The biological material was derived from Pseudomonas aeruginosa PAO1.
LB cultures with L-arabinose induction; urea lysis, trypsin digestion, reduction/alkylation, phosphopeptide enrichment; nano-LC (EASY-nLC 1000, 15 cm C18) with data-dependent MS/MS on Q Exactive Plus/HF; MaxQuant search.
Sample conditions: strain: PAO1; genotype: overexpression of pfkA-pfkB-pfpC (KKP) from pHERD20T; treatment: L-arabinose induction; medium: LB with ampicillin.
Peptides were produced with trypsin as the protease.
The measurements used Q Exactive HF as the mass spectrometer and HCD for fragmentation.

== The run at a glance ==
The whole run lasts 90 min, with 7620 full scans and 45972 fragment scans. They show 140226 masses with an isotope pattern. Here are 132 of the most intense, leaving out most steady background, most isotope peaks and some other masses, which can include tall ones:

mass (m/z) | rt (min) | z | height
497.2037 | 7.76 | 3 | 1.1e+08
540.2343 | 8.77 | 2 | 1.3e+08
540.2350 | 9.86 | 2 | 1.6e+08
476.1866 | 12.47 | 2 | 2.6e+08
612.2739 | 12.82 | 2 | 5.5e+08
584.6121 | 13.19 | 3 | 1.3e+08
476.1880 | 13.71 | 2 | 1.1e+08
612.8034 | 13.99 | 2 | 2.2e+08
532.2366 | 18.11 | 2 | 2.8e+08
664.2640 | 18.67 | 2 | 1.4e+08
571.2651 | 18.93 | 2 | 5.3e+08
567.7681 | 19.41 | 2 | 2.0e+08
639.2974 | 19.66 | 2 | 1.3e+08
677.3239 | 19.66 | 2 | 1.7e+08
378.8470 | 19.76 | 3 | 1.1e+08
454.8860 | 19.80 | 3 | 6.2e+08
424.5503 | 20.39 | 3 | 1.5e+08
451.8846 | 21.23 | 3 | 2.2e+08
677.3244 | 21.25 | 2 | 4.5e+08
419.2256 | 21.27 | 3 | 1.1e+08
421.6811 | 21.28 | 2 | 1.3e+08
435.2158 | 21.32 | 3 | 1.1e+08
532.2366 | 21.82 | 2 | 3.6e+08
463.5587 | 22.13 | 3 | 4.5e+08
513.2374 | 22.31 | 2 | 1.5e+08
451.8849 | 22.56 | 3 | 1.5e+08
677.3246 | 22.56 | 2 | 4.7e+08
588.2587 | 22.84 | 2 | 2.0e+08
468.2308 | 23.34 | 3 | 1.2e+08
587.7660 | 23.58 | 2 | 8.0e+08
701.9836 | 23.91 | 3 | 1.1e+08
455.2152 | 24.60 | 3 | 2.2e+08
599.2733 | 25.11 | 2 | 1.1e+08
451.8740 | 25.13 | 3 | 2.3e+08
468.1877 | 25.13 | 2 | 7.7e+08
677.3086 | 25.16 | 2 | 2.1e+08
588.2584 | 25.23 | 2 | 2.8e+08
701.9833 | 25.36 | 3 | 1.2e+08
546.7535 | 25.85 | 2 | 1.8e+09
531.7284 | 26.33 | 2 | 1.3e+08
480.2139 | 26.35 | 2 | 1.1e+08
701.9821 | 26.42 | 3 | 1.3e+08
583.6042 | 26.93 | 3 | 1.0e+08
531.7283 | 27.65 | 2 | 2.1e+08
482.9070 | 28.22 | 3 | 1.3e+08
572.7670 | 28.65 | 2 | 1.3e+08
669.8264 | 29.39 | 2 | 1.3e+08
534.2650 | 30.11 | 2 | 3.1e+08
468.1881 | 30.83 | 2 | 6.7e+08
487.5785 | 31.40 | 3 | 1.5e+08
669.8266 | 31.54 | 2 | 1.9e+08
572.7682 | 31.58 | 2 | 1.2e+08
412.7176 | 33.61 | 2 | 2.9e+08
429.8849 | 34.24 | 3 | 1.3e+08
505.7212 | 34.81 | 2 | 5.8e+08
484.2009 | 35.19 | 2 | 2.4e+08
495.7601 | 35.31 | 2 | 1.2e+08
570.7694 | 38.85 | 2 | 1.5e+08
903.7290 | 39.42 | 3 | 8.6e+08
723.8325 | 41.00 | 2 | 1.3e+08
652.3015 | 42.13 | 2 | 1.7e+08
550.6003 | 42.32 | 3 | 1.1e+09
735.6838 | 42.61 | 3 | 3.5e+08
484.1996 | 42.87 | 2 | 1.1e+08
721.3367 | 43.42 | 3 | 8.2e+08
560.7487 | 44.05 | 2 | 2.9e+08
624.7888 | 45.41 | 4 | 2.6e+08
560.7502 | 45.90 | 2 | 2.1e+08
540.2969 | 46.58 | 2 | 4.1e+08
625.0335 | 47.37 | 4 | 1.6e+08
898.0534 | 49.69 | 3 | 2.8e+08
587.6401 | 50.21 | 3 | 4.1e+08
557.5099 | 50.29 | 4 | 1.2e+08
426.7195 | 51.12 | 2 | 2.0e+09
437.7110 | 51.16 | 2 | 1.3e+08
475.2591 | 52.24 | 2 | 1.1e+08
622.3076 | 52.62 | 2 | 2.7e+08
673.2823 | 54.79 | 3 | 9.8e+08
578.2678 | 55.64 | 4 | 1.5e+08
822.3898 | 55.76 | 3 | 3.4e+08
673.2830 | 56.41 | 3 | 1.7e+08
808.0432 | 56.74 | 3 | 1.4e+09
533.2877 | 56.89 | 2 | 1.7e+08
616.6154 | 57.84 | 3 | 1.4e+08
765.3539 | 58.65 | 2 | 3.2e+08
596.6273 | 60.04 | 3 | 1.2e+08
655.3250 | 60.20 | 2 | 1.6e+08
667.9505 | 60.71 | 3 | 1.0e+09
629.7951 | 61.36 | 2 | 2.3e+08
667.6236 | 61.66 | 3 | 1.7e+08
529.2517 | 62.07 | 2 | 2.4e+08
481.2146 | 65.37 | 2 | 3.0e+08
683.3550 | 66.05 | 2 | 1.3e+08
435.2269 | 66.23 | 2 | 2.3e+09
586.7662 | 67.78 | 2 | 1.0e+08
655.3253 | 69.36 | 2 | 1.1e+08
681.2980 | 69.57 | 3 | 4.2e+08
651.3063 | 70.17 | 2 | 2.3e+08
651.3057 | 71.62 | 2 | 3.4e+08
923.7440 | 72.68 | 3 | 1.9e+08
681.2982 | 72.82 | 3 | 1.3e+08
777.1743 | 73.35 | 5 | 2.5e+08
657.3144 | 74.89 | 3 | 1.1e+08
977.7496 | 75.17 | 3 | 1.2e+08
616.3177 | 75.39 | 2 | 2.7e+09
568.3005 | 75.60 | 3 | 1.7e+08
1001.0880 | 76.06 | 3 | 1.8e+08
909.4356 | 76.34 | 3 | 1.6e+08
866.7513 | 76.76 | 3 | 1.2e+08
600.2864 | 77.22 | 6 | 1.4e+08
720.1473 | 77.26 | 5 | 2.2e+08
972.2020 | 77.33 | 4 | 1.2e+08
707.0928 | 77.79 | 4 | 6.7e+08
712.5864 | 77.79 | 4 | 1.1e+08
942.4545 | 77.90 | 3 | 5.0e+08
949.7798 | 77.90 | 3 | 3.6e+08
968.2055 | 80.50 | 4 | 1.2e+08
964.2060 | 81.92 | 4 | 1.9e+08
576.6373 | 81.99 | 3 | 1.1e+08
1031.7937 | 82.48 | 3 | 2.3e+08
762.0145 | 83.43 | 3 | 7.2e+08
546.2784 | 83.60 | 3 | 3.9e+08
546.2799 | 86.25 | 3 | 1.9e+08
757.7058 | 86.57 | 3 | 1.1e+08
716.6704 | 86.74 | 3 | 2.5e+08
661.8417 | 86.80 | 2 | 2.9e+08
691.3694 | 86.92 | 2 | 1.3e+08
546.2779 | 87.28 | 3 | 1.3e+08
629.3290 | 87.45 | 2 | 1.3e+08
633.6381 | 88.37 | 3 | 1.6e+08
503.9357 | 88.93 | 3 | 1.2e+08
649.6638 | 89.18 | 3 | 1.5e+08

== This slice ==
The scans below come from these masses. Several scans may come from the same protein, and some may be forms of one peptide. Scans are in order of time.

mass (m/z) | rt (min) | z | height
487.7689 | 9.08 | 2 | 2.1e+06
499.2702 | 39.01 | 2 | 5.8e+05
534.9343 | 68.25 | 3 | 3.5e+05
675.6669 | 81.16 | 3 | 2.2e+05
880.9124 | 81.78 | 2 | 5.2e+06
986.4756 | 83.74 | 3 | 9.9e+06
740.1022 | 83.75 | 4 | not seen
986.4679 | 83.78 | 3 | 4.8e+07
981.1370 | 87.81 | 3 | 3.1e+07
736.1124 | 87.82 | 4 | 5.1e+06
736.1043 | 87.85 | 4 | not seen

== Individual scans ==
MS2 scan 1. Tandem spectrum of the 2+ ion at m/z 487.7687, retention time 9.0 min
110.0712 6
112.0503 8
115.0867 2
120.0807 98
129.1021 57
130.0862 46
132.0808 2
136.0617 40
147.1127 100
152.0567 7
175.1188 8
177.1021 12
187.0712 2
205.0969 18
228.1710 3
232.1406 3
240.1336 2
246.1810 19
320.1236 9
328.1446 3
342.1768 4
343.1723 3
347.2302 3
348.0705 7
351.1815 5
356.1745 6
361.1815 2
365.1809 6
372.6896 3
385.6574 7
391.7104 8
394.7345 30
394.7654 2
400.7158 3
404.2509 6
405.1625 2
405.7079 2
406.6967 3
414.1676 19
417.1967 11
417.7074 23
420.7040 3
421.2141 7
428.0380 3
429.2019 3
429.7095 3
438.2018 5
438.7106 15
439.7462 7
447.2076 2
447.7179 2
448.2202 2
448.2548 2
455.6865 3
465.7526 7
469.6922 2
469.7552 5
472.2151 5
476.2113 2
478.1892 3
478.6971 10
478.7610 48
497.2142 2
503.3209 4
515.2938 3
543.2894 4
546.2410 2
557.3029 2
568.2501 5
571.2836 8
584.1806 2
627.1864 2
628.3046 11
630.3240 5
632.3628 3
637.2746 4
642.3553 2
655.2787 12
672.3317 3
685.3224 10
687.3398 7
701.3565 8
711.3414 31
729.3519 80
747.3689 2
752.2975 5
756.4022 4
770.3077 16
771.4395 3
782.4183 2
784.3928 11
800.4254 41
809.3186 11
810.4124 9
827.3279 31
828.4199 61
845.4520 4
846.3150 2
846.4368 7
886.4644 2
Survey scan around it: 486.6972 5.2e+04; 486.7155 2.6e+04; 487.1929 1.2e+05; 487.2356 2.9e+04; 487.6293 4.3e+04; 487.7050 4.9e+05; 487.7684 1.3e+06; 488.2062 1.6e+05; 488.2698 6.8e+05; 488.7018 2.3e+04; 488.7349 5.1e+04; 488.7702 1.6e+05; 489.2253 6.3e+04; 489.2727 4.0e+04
Candidate: ADREVGTVK - confident
Ions assigned: y1-18 129.1021, y1-17 130.0862, y1 147.1127, b2 187.0712, y2-18 228.1710, y2 246.1810, b3 343.1723, y3 347.2302, b7-18^2 356.1745, b7^2 365.1809, y7^2 394.7345, y4 404.2509, b8-18^2 405.7079, b4 472.2151, prec-18^2 478.7610, y5 503.3209, a5 543.2894, b5 571.2836, b6 628.3046, y6 632.3628, a7 701.3565, b7-18 711.3414, b7 729.3519, y7-17 771.4395, a8 800.4254, b8-18 810.4124, b8 828.4199, y8-17 886.4644

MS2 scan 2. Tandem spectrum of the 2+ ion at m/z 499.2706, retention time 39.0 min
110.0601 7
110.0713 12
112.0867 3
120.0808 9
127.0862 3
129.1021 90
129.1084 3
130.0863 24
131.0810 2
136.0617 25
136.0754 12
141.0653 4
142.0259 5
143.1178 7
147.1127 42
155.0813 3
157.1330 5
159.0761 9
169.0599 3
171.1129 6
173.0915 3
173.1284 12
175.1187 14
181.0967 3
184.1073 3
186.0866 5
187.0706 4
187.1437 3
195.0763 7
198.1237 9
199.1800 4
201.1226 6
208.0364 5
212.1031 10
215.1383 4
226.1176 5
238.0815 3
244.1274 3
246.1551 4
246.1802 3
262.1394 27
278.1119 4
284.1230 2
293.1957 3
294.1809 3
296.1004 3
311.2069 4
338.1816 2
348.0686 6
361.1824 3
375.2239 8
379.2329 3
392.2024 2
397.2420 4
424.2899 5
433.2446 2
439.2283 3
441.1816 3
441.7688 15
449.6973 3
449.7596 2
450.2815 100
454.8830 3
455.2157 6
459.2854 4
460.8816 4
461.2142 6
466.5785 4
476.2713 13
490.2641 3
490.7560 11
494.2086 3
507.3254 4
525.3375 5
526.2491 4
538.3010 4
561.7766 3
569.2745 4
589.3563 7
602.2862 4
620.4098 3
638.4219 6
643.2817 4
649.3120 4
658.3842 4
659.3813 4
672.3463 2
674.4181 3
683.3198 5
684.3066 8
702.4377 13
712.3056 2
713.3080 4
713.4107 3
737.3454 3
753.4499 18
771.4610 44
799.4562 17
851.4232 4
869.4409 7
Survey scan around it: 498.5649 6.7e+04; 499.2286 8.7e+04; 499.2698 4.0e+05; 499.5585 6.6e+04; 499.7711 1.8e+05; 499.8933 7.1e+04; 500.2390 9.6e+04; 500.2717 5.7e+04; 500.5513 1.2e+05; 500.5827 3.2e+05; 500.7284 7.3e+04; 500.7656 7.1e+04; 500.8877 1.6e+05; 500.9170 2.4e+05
Candidate: KS(+79.97)ILTIDK - confident
Ions assigned: y1-18 129.1021, y1-17 130.0863, y1 147.1127, LT-28 internal 187.1437, b2-98 198.1237, LT internal 215.1383, y2-18 244.1274, y2 262.1394, b2 296.1004, b3-98 311.2069, y3 375.2239, b4-98 424.2899, prec-98^2 450.2815, y4 476.2713, prec-18^2 490.2641, prec-17^2 490.7560, b5-98 525.3375, y5 589.3563, b6-98 638.4219, y6 702.4377, b7-98 753.4499, y7-98 771.4610, b7 851.4232, y7 869.4409

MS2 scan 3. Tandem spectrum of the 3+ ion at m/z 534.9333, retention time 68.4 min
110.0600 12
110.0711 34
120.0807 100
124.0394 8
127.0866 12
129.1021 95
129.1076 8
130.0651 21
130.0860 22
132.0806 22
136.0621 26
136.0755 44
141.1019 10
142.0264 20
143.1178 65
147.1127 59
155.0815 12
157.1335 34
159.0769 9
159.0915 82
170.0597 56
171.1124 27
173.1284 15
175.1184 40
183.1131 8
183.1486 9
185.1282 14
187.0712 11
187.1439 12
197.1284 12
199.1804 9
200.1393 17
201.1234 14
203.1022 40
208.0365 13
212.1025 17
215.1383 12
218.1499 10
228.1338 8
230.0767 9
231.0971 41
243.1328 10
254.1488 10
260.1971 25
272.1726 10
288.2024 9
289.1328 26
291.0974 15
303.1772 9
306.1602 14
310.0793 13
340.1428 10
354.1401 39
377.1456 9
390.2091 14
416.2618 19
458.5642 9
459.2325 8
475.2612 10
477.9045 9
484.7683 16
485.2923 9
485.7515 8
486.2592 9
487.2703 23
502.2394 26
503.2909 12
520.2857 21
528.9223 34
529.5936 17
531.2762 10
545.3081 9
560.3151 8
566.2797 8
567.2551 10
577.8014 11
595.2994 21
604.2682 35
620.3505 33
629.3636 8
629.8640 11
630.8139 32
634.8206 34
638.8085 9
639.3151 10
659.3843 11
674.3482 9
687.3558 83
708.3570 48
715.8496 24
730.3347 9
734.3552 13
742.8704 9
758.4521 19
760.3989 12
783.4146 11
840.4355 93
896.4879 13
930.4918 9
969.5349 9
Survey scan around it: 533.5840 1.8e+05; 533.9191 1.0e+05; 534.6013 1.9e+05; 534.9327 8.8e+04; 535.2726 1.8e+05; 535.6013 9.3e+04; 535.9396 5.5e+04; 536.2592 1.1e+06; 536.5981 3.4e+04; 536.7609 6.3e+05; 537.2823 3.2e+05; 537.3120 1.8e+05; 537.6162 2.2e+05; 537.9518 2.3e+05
Candidate: WFNDAKGYGFIQR selected as M+1 - confident
Ions assigned: imm. F 120.0807, imm. Y 136.0755, imm. W 159.0915, y1 175.1184, y2 303.1772, a2 306.1602, FND internal 377.1456, y3 416.2618, y8^2 484.7683, y9^2 520.2857, prec-17^3 528.9223, y10^2 577.8014, y5 620.3505, y11^2 634.8206, y12^2 708.3570, y6 783.4146, y7 840.4355

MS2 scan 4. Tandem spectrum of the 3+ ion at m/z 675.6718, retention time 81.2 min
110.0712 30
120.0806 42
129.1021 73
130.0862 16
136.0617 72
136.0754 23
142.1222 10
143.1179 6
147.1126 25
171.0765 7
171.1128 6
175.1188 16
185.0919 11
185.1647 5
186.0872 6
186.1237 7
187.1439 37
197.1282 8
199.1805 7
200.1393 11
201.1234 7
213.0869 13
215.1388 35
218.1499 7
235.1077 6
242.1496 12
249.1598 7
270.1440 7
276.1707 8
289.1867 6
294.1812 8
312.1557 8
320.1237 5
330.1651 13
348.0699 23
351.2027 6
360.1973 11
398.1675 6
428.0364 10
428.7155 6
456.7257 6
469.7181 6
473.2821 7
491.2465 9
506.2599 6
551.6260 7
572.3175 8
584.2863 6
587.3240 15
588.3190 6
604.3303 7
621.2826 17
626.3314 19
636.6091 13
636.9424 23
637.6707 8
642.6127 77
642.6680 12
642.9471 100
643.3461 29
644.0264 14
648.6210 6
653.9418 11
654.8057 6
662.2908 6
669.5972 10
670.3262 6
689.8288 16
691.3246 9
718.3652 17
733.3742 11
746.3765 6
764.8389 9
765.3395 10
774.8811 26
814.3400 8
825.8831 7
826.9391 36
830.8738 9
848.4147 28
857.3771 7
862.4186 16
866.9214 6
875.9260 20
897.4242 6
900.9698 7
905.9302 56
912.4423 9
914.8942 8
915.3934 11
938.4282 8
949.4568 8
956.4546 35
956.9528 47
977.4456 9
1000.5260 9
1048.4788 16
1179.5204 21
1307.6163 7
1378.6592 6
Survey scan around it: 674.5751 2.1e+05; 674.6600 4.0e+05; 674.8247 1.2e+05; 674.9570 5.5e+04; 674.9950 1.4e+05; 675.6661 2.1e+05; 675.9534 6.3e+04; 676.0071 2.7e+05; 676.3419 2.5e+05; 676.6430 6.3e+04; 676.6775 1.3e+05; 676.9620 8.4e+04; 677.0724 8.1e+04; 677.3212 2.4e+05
Candidate: ITDFGIAKMADEELSDAAK - confident
Ions assigned: imm. F 120.0806, y1-18 129.1021, y1-17 130.0862, y1 147.1126, a2 187.1439, b2-18 197.1282, y2-18 200.1393, y2-17 201.1234, b2 215.1388, y2 218.1499, GIA internal 242.1496, y3 289.1867, b3-18 312.1557, DFG internal 320.1237, b3 330.1651, y5 491.2465, y6 604.3303, y13^2 689.8288, y7 733.3742, y14^2 746.3765, y15^2 774.8811, y16^2 848.4147, y8 862.4186, y17-17^2 897.4242, y17^2 905.9302, y18^2 956.4546, y18^2 13C 956.9528, y9 977.4456, y10 1048.4788, y11 1179.5204, y12 1307.6163, y13 1378.6592

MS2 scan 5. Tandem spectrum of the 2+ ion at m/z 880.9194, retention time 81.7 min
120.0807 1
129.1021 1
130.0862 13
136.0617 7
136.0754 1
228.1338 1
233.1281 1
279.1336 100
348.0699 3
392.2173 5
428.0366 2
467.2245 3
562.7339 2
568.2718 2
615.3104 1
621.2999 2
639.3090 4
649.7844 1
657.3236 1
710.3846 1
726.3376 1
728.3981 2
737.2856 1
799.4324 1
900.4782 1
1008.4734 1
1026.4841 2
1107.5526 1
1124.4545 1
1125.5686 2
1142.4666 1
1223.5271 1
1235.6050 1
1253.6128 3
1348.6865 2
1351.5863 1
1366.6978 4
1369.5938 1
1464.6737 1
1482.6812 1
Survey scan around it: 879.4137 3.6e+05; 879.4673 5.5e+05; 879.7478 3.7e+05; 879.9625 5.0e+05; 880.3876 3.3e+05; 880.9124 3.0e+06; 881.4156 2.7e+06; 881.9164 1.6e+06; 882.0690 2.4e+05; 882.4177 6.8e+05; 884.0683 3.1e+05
Candidate: GGSST(+79.97)LTASQTAVGALPY - unlikely; or GGSSTLT(+79.97)ASQTAVGALPY - unlikely; or GGSS(+79.97)TLTASQTAVGALPY - unlikely; or GGS(+79.97)STLTASQTAVGALPY - unlikely
Too few site-determining ions to place the modification firmly.
Ions assigned (top candidate): imm. Y 136.0754, AVG internal 228.1338, y2 279.1336, y3 392.2173, b8-98 657.3236, b8-18 737.2856, b12-18 1124.4545, b12 1142.4666, b13-18 1223.5271, b15-18 1351.5863, b15 1369.5938, b16-18 1464.6737, b16 1482.6812

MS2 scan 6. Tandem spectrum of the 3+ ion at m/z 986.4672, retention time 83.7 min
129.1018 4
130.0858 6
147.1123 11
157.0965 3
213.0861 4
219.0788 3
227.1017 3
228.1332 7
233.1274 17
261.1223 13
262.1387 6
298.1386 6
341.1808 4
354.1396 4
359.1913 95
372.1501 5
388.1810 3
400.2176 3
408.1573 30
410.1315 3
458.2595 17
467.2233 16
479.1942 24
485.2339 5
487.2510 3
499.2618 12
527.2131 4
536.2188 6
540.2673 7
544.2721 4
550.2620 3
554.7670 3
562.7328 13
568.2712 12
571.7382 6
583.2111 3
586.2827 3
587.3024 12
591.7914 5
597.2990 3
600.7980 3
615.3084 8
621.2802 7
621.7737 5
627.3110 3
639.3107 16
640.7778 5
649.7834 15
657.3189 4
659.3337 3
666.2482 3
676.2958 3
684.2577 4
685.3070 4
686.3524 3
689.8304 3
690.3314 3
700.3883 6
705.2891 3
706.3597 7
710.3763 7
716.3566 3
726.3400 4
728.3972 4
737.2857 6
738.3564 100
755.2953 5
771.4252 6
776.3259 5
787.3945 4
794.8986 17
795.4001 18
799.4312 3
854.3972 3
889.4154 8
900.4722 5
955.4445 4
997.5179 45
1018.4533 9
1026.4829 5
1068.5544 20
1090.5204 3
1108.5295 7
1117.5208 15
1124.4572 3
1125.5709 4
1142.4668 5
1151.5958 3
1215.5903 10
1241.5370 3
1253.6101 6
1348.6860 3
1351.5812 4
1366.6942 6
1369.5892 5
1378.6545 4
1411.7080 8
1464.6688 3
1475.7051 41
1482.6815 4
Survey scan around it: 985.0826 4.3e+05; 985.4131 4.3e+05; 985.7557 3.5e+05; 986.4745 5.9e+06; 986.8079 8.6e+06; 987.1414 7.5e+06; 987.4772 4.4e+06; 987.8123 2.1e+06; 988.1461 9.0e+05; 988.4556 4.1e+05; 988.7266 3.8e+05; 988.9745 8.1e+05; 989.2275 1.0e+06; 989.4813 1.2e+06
Candidate: GGSS(+79.97)TLTASQTAVGALPYM(+15.99)APEAIEVPDK - possible; or GGSST(+79.97)LTASQTAVGALPYM(+15.99)APEAIEVPDK - unlikely; or GGS(+79.97)STLTASQTAVGALPYM(+15.99)APEAIEVPDK - unlikely
Too few site-determining ions to place the modification firmly.
Ions assigned (top candidate): y1-18 129.1018, y1-17 130.0858, y1 147.1123, VG internal 157.0965, PD internal 213.0861, M(+15.99)A internal 219.0788, PE internal 227.1017, AVG internal 228.1332, PY-28 internal 233.1274, PY internal 261.1223, y2 262.1387, APE internal 298.1386, y3-18 341.1808, y3 359.1913, b5-98 372.1501, TASQ internal 388.1810, QTAV internal 400.2176, PYM(+15.99) internal 408.1573, y4 458.2595, PYM(+15.99)A internal 479.1942, b6-98 485.2339, y9^2 499.2618, PEAIE internal 540.2673, b6 583.2111, b7-98 586.2827, y5 587.3024, b8-98 657.3189, b7-18 666.2482, b7 684.2577, y12^2 689.8304, y12^2 13C 690.3314, y6 700.3883, PYM(+15.99)APE internal 705.2891, y13-64^2 706.3597, b8-18 737.2857, y13^2 738.3564, b8 755.2953, y7 771.4252, y14^2 794.8986, y14^2 13C 795.4001, y8 900.4722, y9 997.5179, y10 1068.5544, b12-18 1124.4572, b12 1142.4668, y11-64 1151.5958, y11 1215.5903, b13 1241.5370, b15-18 1351.5812, b15 1369.5892, y12 1378.6545, y13-64 1411.7080, b16-18 1464.6688, y13 1475.7051, b16 1482.6815

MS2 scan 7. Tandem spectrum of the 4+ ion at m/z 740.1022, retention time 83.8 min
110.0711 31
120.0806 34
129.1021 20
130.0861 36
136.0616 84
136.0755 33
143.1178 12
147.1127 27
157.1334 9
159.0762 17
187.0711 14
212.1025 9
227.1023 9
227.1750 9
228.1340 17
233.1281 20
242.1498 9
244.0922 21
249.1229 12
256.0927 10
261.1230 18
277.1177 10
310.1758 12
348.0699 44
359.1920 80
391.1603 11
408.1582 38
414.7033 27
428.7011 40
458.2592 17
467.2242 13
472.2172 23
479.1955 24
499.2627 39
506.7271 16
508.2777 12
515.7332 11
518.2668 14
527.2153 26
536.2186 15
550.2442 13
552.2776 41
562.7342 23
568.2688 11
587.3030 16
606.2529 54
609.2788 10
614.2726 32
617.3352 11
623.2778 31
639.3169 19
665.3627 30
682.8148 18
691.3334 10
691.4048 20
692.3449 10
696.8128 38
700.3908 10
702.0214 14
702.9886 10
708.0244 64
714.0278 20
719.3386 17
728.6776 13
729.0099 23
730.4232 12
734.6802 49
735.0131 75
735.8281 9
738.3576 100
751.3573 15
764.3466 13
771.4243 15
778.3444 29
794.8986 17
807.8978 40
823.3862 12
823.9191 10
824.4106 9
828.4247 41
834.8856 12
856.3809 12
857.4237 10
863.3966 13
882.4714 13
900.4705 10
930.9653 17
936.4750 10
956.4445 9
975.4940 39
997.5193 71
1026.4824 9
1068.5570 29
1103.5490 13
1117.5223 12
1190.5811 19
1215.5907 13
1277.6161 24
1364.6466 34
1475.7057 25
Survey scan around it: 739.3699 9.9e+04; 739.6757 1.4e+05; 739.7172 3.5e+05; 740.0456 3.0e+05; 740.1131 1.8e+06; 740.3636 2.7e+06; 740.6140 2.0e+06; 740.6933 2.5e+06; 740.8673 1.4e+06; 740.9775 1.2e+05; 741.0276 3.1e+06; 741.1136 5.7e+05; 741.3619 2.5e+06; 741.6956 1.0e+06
Candidate: GGSS(+79.97)TLTASQTAVGALPYM(+15.99)APEAIEVPDK - unlikely; or GGSST(+79.97)LTASQTAVGALPYM(+15.99)APEAIEVPDK - unlikely; or GGS(+79.97)STLTASQTAVGALPYM(+15.99)APEAIEVPDK - unlikely; or GGSSTLT(+79.97)ASQTAVGALPYM(+15.99)APEAIEVPDK - unlikely
Too few site-determining ions to place the modification firmly.
Ions assigned (top candidate): y1-18 129.1021, y1-17 130.0861, imm. Y 136.0755, y1 147.1127, AVG internal 228.1340, GAL internal 242.1498, y3 359.1920, PYM(+15.99) internal 408.1582, y4 458.2592, PYM(+15.99)A internal 479.1955, y9^2 499.2627, y5 587.3030, y6 700.3908, y13^2 738.3576, y7 771.4243, y14^2 794.8986, y8 900.4705, y9 997.5193, y10 1068.5570, y11 1215.5907, y13 1475.7057

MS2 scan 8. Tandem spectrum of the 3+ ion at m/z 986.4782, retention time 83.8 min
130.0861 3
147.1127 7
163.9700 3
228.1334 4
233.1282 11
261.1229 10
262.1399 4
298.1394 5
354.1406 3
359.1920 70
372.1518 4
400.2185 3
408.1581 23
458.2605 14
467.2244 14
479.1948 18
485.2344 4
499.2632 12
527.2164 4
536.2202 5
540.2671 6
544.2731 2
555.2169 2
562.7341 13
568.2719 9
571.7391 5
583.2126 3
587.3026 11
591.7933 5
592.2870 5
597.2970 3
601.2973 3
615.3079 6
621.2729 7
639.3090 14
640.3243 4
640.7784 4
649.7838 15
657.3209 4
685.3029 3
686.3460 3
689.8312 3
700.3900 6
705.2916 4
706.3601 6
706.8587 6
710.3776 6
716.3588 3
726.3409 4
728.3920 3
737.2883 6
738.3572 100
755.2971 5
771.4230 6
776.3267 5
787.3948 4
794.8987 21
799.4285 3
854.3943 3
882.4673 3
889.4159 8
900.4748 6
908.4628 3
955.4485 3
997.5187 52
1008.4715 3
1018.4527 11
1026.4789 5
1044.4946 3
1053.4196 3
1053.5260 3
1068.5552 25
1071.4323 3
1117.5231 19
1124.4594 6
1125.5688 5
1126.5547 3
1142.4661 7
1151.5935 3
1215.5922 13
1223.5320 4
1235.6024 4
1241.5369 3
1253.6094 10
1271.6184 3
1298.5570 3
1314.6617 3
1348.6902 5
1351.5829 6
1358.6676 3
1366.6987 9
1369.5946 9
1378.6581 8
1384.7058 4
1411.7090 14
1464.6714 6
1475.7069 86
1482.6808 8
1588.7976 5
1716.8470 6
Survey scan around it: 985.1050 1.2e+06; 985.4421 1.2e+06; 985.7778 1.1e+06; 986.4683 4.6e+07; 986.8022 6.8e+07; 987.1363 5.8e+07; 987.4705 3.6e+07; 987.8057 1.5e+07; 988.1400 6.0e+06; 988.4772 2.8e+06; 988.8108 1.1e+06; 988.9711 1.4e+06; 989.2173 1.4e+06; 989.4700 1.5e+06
Candidate: GGSS(+79.97)TLTASQTAVGALPYM(+15.99)APEAIEVPDK - possible; or GGSST(+79.97)LTASQTAVGALPYM(+15.99)APEAIEVPDK - unlikely; or GGS(+79.97)STLTASQTAVGALPYM(+15.99)APEAIEVPDK - unlikely
Too few site-determining ions to place the modification firmly.
Ions assigned (top candidate): y1-17 130.0861, y1 147.1127, AVG internal 228.1334, PY-28 internal 233.1282, PY internal 261.1229, y2 262.1399, APE internal 298.1394, y3 359.1920, b5-98 372.1518, QTAV internal 400.2185, PYM(+15.99) internal 408.1581, y4 458.2605, PYM(+15.99)A internal 479.1948, b6-98 485.2344, y9^2 499.2632, PEAIE internal 540.2671, a6 555.2169, b6 583.2126, y5 587.3026, b8-98 657.3209, y12^2 689.8312, y6 700.3900, PYM(+15.99)APE internal 705.2916, y13-64^2 706.3601, y13-64^2 13C 706.8587, b8-18 737.2883, y13^2 738.3572, b8 755.2971, y7 771.4230, y14^2 794.8987, y8 900.4748, y17^2 908.4628, y9 997.5187, b12-98 1044.4946, b11-18 1053.4196, y10 1068.5552, b11 1071.4323, b12-18 1124.4594, b12 1142.4661, y11-64 1151.5935, y11 1215.5922, b13-18 1223.5320, b13 1241.5369, b15-98 1271.6184, b14 1298.5570, y12-64 1314.6617, b15-18 1351.5829, b15 1369.5946, y12 1378.6581, b16-98 1384.7058, y13-64 1411.7090, b16-18 1464.6714, y13 1475.7069, b16 1482.6808, y14 1588.7976, y16 1716.8470

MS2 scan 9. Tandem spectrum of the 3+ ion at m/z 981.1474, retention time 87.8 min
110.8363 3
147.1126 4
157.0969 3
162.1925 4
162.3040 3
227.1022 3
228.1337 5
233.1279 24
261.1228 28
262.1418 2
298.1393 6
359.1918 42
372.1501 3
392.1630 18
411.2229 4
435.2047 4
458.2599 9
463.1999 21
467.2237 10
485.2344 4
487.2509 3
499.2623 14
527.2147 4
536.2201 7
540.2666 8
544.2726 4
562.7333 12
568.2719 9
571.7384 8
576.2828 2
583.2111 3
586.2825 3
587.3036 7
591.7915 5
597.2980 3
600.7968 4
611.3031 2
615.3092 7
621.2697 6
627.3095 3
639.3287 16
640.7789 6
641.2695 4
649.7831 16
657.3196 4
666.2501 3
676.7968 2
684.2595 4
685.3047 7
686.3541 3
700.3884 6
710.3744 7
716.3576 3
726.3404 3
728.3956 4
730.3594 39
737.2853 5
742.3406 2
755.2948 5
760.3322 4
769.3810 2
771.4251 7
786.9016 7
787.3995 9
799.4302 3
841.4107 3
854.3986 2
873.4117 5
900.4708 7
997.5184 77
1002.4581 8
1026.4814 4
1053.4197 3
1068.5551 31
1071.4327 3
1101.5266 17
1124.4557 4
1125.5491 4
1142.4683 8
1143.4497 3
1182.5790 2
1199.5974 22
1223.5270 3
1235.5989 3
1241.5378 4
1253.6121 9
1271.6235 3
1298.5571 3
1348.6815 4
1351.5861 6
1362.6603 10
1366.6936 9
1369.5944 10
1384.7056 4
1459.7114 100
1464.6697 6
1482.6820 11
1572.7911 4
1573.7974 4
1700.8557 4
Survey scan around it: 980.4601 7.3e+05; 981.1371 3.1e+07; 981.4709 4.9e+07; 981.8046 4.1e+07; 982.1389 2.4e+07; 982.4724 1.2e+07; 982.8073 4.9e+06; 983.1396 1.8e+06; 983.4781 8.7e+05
Candidate: GGSS(+79.97)TLTASQTAVGALPYMAPEAIEVPDK - possible; or GGSST(+79.97)LTASQTAVGALPYMAPEAIEVPDK - unlikely; or GGS(+79.97)STLTASQTAVGALPYMAPEAIEVPDK - unlikely
Too few site-determining ions to place the modification firmly.
Ions assigned (top candidate): y1 147.1126, VG internal 157.0969, PE internal 227.1022, AVG internal 228.1337, PY-28 internal 233.1279, PY internal 261.1228, y2 262.1418, APE internal 298.1393, y3 359.1918, b5-98 372.1501, PYM internal 392.1630, PEAI internal 411.2229, y4 458.2599, PYMA internal 463.1999, b6-98 485.2344, y9^2 499.2623, PEAIE internal 540.2666, b6 583.2111, b7-98 586.2825, y5 587.3036, y11-17^2 591.7915, b8-98 657.3196, b7-18 666.2501, b7 684.2595, y6 700.3884, y13^2 730.3594, b8-18 737.2853, b8 755.2948, y7 771.4251, y14^2 786.9016, y14^2 13C 787.3995, y8 900.4708, y9 997.5184, b11-18 1053.4197, y10 1068.5551, b11 1071.4327, b12-18 1124.4557, b12 1142.4683, y11-17 1182.5790, y11 1199.5974, b13-18 1223.5270, b13 1241.5378, b15-98 1271.6235, b14 1298.5571, b15-18 1351.5861, y12 1362.6603, b15 1369.5944, b16-98 1384.7056, y13 1459.7114, b16-18 1464.6697, b16 1482.6820, y14 1572.7911, y14 13C 1573.7974, y16 1700.8557

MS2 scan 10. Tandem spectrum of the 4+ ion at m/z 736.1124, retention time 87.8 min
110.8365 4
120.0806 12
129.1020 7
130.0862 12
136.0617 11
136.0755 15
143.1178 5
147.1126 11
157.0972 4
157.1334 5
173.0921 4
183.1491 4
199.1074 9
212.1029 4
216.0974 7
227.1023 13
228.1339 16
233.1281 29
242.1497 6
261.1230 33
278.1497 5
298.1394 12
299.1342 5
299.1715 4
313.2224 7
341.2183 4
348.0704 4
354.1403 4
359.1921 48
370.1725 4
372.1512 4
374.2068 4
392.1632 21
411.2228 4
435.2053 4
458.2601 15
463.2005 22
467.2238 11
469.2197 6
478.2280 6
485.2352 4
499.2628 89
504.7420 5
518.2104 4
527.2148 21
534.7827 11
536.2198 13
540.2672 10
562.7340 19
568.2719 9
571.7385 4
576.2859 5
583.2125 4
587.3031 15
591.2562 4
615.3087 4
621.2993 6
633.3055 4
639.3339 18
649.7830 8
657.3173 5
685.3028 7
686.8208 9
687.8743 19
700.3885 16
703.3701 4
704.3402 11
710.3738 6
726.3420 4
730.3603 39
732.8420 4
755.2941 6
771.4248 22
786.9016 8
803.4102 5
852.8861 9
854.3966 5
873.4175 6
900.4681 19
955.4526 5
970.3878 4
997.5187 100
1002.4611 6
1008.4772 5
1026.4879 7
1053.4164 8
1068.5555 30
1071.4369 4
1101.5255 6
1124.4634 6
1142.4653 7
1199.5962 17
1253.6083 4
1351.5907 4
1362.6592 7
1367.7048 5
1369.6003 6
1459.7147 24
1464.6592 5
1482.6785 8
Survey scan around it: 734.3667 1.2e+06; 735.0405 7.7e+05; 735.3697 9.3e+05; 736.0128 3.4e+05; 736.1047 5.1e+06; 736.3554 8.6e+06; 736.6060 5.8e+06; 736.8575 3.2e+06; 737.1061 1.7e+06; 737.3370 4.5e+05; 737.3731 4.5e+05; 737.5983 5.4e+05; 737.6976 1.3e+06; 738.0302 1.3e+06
Candidate: GGSS(+79.97)TLTASQTAVGALPYMAPEAIEVPDK - possible; or GGS(+79.97)STLTASQTAVGALPYMAPEAIEVPDK - unlikely; or GGSST(+79.97)LTASQTAVGALPYMAPEAIEVPDK - unlikely
Too few site-determining ions to place the modification firmly.
Ions assigned (top candidate): y1-18 129.1020, y1-17 130.0862, imm. Y 136.0755, y1 147.1126, VG internal 157.0972, TA internal 173.0921, PE-28 internal 199.1074, SQ internal 216.0974, PE internal 227.1023, AVG internal 228.1339, PY-28 internal 233.1281, GAL internal 242.1497, PY internal 261.1230, APE internal 298.1394, AVGA internal 299.1715, VGAL internal 341.2183, y3 359.1921, b5-98 372.1512, LPY internal 374.2068, PYM internal 392.1632, PEAI internal 411.2228, y4 458.2601, PYMA internal 463.2005, b6-98 485.2352, y9^2 499.2628, y10^2 534.7827, PEAIE internal 540.2672, b6 583.2125, y5 587.3031, PEAIEV internal 639.3339, b8-98 657.3173, y6 700.3885, y13^2 730.3603, b8 755.2941, y7 771.4248, y14^2 786.9016, y8 900.4681, b10 970.3878, y9 997.5187, b11-18 1053.4164, y10 1068.5555, b11 1071.4369, b12-18 1124.4634, b12 1142.4653, y11 1199.5962, b15-18 1351.5907, y12 1362.6592, b15 1369.6003, y13 1459.7147, b16-18 1464.6592, b16 1482.6785

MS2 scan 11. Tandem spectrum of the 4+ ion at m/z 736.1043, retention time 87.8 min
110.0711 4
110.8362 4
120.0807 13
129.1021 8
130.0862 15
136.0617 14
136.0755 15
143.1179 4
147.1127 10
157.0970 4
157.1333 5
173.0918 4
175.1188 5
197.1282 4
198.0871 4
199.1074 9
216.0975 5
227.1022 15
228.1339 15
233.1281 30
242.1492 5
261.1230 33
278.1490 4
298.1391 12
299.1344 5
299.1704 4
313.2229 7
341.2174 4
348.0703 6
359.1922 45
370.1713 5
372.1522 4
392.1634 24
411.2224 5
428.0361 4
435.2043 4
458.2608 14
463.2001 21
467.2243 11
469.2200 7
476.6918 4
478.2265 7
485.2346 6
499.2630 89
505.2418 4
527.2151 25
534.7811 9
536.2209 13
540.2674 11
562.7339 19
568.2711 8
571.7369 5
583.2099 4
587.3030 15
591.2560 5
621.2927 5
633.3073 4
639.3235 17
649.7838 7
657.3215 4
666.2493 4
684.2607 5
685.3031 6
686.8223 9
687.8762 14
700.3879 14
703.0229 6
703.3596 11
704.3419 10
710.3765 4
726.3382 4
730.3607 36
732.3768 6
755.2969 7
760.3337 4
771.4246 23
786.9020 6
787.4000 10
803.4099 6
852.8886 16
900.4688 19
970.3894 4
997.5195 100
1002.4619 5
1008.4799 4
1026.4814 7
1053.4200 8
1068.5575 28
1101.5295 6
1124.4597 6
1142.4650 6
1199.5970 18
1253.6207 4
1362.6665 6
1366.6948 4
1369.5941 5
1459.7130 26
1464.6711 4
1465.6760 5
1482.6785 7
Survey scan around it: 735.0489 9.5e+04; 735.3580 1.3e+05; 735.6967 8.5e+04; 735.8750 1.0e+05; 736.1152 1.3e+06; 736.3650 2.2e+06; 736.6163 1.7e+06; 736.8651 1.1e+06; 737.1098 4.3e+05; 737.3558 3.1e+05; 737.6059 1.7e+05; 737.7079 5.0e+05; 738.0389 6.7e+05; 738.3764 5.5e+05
Candidate: GGSS(+79.97)TLTASQTAVGALPYMAPEAIEVPDK - possible; or GGS(+79.97)STLTASQTAVGALPYMAPEAIEVPDK - unlikely; or GGSST(+79.97)LTASQTAVGALPYMAPEAIEVPDK - unlikely
Too few site-determining ions to place the modification firmly.
Ions assigned (top candidate): y1-18 129.1021, y1-17 130.0862, imm. Y 136.0755, y1 147.1127, VG internal 157.0970, TA internal 173.0918, VP internal 197.1282, SQ-18 internal 198.0871, PE-28 internal 199.1074, SQ internal 216.0975, PE internal 227.1022, AVG internal 228.1339, PY-28 internal 233.1281, GAL internal 242.1492, PY internal 261.1230, APE internal 298.1391, AVGA internal 299.1704, VGAL internal 341.2174, y3 359.1922, b5-98 372.1522, PYM internal 392.1634, PEAI internal 411.2224, y4 458.2608, PYMA internal 463.2001, b6-98 485.2346, y9^2 499.2630, y10^2 534.7811, PEAIE internal 540.2674, b6 583.2099, y5 587.3030, b8-98 657.3215, b7-18 666.2493, b7 684.2607, y6 700.3879, y13^2 730.3607, b8 755.2969, y7 771.4246, y14^2 786.9020, y14^2 13C 787.4000, y8 900.4688, b10 970.3894, y9 997.5195, b11-18 1053.4200, y10 1068.5575, b12-18 1124.4597, b12 1142.4650, y11 1199.5970, y12 1362.6665, b15 1369.5941, y13 1459.7130, b16-18 1464.6711, b16-18 13C 1465.6760, b16 1482.6785

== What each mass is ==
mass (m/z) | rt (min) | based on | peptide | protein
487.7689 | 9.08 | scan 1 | ADREVGTVK | Probable cold-shock protein (Q9I4H8)
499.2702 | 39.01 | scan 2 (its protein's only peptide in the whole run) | KS(+79.97)ILTIDK | HotDog ACOT-type domain-containing protein (Q9I669) (rests on one peptide)
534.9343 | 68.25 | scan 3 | WFNDAKGYGFIQR selected as M+1 | Probable cold-shock protein (Q9I4H8)
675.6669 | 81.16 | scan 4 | ITDFGIAKMADEELSDAAK | non-specific serine/threonine protein kinase (C6JW54)
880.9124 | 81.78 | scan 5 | GGSST(+79.97)LTASQTAVGALPY (only a guess) | non-specific serine/threonine protein kinase (C6JW54), if the peptide is right
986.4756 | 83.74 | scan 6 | GGSS(+79.97)TLTASQTAVGALPYM(+15.99)APEAIEVPDK (site uncertain) | non-specific serine/threonine protein kinase (C6JW54)
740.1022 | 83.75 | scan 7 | GGSS(+79.97)TLTASQTAVGALPYM(+15.99)APEAIEVPDK (only a guess) | non-specific serine/threonine protein kinase (C6JW54), if the peptide is right
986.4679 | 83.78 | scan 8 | GGSS(+79.97)TLTASQTAVGALPYM(+15.99)APEAIEVPDK (site uncertain) | non-specific serine/threonine protein kinase (C6JW54)
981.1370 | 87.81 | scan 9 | GGSS(+79.97)TLTASQTAVGALPYMAPEAIEVPDK (site uncertain) | non-specific serine/threonine protein kinase (C6JW54)
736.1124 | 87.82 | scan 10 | GGSS(+79.97)TLTASQTAVGALPYMAPEAIEVPDK (site uncertain) | non-specific serine/threonine protein kinase (C6JW54)
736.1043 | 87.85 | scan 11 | GGSS(+79.97)TLTASQTAVGALPYMAPEAIEVPDK (site uncertain) | non-specific serine/threonine protein kinase (C6JW54)

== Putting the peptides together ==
- Scans 1 and 3: 2 peptides of Probable cold-shock protein (PA1159, Q9I4H8). These scans cover residues 2-23 of its 69 residues.
- Scans 4, 6, 8, 9, 10 and 11: 2 peptides of non-specific serine/threonine protein kinase (PA4673.16, C6JW54). These scans cover residues 152-199 of its 357 residues. Scans 5 and 7 may belong here too.